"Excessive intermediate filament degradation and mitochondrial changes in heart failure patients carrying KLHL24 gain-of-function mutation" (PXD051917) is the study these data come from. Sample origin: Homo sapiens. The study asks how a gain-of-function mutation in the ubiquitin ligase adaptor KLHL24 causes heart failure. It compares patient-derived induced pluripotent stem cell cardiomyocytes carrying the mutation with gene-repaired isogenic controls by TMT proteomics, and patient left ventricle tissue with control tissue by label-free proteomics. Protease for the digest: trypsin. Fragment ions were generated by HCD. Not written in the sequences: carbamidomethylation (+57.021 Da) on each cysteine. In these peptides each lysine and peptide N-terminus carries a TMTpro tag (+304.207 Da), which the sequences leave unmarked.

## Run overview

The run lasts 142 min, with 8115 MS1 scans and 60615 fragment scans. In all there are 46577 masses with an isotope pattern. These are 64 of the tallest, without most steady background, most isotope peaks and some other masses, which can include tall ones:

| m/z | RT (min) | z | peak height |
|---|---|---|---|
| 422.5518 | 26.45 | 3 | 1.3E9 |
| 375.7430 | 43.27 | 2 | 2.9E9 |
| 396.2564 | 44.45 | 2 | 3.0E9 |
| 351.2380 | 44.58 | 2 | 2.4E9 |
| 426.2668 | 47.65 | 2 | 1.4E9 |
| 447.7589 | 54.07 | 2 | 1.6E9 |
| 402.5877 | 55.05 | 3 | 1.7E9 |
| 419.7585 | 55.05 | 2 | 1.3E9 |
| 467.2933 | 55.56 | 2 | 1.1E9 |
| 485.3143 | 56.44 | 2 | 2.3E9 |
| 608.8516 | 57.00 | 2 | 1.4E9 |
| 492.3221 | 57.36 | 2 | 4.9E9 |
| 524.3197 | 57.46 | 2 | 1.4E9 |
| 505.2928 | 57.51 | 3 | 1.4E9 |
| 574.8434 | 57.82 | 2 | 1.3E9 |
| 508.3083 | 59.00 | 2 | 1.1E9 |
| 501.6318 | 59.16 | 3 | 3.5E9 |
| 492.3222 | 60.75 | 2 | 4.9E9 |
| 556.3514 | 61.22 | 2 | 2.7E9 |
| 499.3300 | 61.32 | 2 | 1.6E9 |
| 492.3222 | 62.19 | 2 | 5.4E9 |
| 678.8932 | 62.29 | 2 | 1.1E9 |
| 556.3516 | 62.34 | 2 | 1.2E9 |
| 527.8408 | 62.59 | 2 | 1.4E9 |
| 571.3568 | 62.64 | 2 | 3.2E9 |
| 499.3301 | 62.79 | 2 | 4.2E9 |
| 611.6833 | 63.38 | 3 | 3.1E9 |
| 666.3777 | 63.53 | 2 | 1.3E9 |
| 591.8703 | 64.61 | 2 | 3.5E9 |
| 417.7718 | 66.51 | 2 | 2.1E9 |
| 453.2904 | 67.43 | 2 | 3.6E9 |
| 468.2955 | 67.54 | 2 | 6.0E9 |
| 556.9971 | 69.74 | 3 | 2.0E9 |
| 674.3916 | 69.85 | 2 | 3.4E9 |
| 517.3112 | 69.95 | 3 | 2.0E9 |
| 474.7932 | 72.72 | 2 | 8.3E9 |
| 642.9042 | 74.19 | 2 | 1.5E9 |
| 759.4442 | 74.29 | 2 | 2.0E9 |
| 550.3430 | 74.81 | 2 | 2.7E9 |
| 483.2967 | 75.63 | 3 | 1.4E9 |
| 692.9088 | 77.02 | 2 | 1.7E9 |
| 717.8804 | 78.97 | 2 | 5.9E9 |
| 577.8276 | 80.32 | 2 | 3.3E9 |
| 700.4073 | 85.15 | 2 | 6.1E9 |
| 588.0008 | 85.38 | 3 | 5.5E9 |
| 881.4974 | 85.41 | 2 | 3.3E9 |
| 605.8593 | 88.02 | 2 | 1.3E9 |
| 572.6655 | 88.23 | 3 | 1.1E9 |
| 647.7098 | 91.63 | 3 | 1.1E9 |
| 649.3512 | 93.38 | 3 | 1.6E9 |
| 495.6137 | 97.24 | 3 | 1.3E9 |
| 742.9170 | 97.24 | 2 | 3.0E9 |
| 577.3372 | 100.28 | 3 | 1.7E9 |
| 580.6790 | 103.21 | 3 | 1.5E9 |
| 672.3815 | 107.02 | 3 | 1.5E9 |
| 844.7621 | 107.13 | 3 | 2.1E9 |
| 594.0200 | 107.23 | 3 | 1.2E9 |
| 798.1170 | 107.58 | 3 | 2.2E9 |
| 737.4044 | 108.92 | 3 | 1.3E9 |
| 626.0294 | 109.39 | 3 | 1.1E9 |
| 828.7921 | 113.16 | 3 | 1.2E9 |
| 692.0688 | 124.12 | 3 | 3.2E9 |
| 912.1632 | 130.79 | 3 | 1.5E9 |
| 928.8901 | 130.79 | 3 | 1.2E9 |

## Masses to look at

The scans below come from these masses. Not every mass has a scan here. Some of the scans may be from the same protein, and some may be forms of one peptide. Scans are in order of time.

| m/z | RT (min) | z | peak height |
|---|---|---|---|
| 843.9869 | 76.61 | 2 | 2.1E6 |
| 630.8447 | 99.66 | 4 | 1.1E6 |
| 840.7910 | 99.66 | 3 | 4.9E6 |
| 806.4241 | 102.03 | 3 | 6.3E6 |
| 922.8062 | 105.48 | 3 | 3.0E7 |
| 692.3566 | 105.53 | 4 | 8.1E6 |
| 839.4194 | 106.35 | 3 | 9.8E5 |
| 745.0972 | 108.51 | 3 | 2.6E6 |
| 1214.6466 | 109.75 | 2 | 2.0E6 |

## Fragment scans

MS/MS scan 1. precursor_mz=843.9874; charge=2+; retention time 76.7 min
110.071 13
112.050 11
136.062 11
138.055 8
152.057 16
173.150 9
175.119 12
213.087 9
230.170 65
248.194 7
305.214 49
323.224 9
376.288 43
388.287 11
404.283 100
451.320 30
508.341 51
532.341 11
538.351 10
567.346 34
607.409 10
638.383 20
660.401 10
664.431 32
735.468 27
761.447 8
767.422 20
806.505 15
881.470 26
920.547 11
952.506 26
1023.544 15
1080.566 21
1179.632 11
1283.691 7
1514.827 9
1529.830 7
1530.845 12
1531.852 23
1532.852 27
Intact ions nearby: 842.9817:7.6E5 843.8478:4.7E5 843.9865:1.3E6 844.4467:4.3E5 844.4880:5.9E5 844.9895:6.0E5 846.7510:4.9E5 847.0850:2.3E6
Identified fragments: y1 at 451.320; y2 at 508.341; y3 at 607.409; y4 at 664.431; y5 at 735.468; y6 at 806.505; y7 at 920.547; y10 at 1283.691; b1 at 404.283; b2 at 567.346; b3 at 638.383; b4 at 767.422; b5 at 881.470; b6 at 952.506; b7 at 1023.544; b8 at 1080.566; b9 at 1179.632; a1 at 376.288; intact tag at 305.214
ID: VYAENAAGVGK
Conf.: 99%
Source protein: Titin (TTN, Q8WZ42)

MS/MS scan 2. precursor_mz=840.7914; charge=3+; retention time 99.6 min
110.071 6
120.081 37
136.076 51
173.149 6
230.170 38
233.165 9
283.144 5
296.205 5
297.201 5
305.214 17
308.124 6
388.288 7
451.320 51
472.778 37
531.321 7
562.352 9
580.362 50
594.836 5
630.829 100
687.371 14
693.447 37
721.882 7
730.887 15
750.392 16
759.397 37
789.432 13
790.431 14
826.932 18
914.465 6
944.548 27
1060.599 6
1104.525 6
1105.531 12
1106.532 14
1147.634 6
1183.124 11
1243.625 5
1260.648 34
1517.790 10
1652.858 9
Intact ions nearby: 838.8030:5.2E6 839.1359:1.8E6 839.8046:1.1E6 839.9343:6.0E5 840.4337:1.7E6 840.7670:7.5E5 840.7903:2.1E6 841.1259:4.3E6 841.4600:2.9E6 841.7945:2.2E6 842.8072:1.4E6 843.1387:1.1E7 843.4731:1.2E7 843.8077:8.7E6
Identified fragments: y1 at 451.320; y2 at 580.362; y3 at 693.447; y6 at 1060.599; y7 at 1147.634; b6 at 944.548; b6^2 at 472.778; b10 at 1260.648; b10^2 at 630.829; b11^2 at 687.371; b12^2 at 730.887; b13 at 1517.790; b13^2 at 759.397; b15^2 at 914.465; y2-H2O at 562.352; b2-NH3 at 531.321; b10-NH3 at 1243.625; b12-H2O^2 at 721.882; b13-H2O^2 at 750.392; SGY internal at 308.124; imm(F) at 120.081; imm(Y) at 136.076; intact tag at 305.214
ID: SRPIADGGSDISGYFLEK
Conf.: 90%
Source protein: Titin (TTN, Q8WZ42)

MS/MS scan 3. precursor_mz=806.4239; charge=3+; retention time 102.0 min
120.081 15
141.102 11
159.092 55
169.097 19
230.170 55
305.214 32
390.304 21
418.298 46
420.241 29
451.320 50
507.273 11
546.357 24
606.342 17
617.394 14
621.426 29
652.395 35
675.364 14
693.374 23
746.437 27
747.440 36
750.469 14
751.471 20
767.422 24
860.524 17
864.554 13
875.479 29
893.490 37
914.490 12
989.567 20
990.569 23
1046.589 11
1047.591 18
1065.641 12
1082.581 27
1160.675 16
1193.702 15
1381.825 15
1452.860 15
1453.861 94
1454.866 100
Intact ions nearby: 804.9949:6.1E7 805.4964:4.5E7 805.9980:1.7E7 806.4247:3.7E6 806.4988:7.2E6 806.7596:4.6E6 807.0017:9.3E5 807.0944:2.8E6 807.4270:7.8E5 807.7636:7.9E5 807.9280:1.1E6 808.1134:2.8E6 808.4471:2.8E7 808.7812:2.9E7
Identified fragments: y1 at 451.320; y4 at 652.395; y5 at 767.422; y6 at 914.490; y8 at 1082.581; b1 at 420.241; b2 at 507.273; b3 at 606.342; b4 at 693.374; b6 at 893.490; b4-H2O at 675.364; b6-H2O at 875.479; imm(F) at 120.081; imm(W) at 159.092; intact tag at 305.214
ID: N(deam)SVSLSWQQPAFDGGSK
Conf.: 99%
Source protein: Titin (TTN, Q8WZ42)

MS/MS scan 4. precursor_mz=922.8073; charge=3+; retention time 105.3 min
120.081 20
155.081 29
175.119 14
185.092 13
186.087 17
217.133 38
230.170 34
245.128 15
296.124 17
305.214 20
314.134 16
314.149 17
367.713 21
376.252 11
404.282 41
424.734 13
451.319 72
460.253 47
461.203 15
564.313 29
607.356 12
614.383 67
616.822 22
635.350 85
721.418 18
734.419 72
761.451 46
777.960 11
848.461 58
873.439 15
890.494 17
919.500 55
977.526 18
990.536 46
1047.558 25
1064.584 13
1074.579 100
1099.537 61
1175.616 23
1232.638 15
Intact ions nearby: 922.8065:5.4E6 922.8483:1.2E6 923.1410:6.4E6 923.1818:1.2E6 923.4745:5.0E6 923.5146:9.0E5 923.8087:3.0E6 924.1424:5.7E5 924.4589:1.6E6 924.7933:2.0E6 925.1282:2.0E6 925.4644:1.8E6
Identified fragments: y1 at 451.319; y2 at 614.383; y3 at 761.451; y4 at 890.494; y5 at 977.526; y6 at 1074.579; b1 at 404.282; b2 at 564.313; b3 at 635.350; b4 at 734.419; b5 at 848.461; b6 at 919.500; b7 at 990.536; b8 at 1047.558; b9 at 1175.616; b10 at 1232.638; a3 at 607.356; GP internal at 155.081; PS internal at 185.092; NA internal at 186.087; PF-CO internal at 217.133; PF internal at 245.128; SEP-H2O internal at 296.124; SEP internal at 314.134; PFSE internal at 461.203; imm(F) at 120.081; intact tag at 305.214
ID: VCAVNAAGQGPFSEPSEFYK
Conf.: 99%
Source protein: Titin (TTN, Q8WZ42)

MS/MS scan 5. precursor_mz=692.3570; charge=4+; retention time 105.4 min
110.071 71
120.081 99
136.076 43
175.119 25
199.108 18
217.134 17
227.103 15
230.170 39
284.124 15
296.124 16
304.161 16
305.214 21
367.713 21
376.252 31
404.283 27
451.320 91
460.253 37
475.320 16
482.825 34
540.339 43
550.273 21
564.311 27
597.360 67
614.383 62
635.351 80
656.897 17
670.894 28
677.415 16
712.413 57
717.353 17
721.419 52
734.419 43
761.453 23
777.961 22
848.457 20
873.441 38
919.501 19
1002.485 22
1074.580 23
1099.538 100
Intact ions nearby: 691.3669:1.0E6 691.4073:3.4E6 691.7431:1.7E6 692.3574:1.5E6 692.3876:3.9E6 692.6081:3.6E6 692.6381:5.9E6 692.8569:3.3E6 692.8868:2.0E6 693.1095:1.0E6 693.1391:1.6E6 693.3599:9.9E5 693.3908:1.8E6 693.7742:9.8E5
The same neutral mass as scan 4, at another charge and at about the same time. Shared peaks include scan 4's b3, b4, b5, b6, y1, y2, y3 and y6.
Identified fragments: y1 at 451.320; y2 at 614.383; y3 at 761.453; y6 at 1074.580; b1 at 404.283; b2 at 564.311; b3 at 635.351; b4 at 734.419; b5 at 848.457; b6 at 919.501; y2-NH3 at 597.360; EP-CO internal at 199.108; EP internal at 227.103; imm(F) at 120.081; imm(Y) at 136.076; intact tag at 305.214
ID: VCAVNAAGQGPFSEPSEFYK
Conf.: 99%
Source protein: Titin (TTN, Q8WZ42)
Apparently also in the isolation window: AVGKDNFTLIPEGVNGIEER (4+, m/z 692.39): y1 at 175.119; y2 at 304.161; b2 at 475.320; y6 at 717.353; y8 at 873.441; y9 at 1002.485; y10 at 1099.538

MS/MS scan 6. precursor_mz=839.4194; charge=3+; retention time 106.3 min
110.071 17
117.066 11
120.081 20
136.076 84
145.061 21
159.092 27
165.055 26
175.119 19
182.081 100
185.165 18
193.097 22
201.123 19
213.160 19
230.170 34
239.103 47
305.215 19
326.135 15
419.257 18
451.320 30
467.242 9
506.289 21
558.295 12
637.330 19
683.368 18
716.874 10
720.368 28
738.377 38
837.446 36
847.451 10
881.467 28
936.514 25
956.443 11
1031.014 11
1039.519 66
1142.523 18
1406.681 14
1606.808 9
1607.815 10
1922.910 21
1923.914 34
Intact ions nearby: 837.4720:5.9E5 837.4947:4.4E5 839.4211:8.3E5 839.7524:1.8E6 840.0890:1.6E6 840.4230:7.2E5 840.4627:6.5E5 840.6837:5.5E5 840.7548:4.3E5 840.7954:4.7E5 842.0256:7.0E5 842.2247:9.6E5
Identified fragments: y1 at 182.081; y2 at 239.103; y3 at 326.135; b1 at 419.257; b2 at 506.289; b3 at 637.330; b4 at 738.377; b5 at 837.446; b6 at 936.514; b9^2 at 683.368; b13^2 at 881.467; b17^2 at 1039.519; b4-H2O at 720.368; b17-NH3^2 at 1031.014; GS-CO internal at 117.066; GS internal at 145.061; TV internal at 201.123; imm(Y) at 136.076; imm(W) at 159.092; intact tag at 305.215
ID: NSMTVVWSRPIADGGSDISGY
Conf.: 99%
Source protein: Titin (TTN, Q8WZ42)

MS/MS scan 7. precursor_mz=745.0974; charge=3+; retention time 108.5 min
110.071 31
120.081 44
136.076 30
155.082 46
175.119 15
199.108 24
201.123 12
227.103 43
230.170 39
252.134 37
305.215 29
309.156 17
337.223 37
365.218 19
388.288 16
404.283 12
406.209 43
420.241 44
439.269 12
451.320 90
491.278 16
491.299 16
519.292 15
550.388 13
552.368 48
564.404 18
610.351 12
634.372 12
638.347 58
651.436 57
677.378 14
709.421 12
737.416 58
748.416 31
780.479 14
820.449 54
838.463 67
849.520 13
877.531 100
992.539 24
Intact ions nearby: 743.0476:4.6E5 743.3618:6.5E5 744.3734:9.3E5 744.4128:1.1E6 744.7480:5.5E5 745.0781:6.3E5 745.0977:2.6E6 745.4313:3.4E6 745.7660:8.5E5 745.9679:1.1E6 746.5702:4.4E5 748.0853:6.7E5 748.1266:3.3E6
Identified fragments: y1 at 451.320; y2 at 552.368; y3 at 651.436; y4 at 780.479; y5 at 877.531; y5^2 at 439.269; b1 at 420.241; b2 at 491.278; b3 at 638.347; b4 at 737.416; b5 at 838.463; b7 at 992.539; b5-H2O at 820.449; a3 at 610.351; a4 at 709.421; PG internal at 155.082; TP internal at 199.108; VT internal at 201.123; PE internal at 227.103; PGP internal at 252.134; GPPG internal at 309.156; PPGI internal at 365.218; PGPPG internal at 406.209; PGPPGI internal at 519.292; imm(F) at 120.081; intact tag at 305.215
ID: N(deam)AFVTPGPPGIPEVTK
Conf.: 99%
Source protein: Titin (TTN, Q8WZ42)

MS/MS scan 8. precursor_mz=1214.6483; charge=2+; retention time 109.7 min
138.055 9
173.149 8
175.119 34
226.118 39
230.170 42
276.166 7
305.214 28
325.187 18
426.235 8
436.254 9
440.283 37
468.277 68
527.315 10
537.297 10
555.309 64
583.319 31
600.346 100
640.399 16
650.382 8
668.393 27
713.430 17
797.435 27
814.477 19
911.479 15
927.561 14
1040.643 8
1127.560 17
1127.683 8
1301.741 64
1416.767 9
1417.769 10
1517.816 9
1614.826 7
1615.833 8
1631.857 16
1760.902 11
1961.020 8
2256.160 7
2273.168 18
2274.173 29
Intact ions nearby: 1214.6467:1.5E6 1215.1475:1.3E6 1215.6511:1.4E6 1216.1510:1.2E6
Identified fragments: y1 at 175.119; y2 at 276.166; y5 at 600.346; y6 at 713.430; y7 at 814.477; y8 at 927.561; y9 at 1040.643; y10 at 1127.683; y12 at 1301.741; y13 at 1416.767; y14 at 1517.816; y15 at 1631.857; y16 at 1760.902; y18 at 1961.020; b1 at 468.277; b2 at 555.309; b3 at 668.393; b4 at 797.435; b5 at 911.479; b7 at 1127.560; b12 at 1614.826; y5-NH3 at 583.319; b2-H2O at 537.297; b3-H2O at 650.382; a1 at 440.283; a2 at 527.315; a3 at 640.399; PQ internal at 226.118; PQV internal at 325.187; PQVT internal at 426.235; intact tag at 305.214; y13+i at 1417.769; b12+i at 1615.833
ID: YSIENTDSSSLLTIPQVTR
Conf.: 99%
Source protein: Titin (TTN, Q8WZ42)

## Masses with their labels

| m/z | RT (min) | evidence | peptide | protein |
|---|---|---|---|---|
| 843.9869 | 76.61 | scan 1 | VYAENAAGVGK | TTN |
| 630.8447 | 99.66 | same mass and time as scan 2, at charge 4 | SRPIADGGSDISGYFLEK | TTN |
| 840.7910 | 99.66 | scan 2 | SRPIADGGSDISGYFLEK | TTN |
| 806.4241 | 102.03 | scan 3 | N(deam)SVSLSWQQPAFDGGSK | TTN |
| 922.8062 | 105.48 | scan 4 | VCAVNAAGQGPFSEPSEFYK | TTN |
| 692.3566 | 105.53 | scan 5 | VCAVNAAGQGPFSEPSEFYK | TTN |
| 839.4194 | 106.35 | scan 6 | NSMTVVWSRPIADGGSDISGY | TTN |
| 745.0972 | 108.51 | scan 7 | N(deam)AFVTPGPPGIPEVTK | TTN |
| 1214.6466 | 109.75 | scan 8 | YSIENTDSSSLLTIPQVTR | TTN |

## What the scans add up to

- Scans 1, 2, 3, 4, 5, 6, 7 and 8: 7 peptides of Titin (TTN, Q8WZ42). These scans cover residues 27671-27681, 27709-27725, 27988-28003, 28007-28031, 28067-28086 and 28245-28263 of its 34350 residues.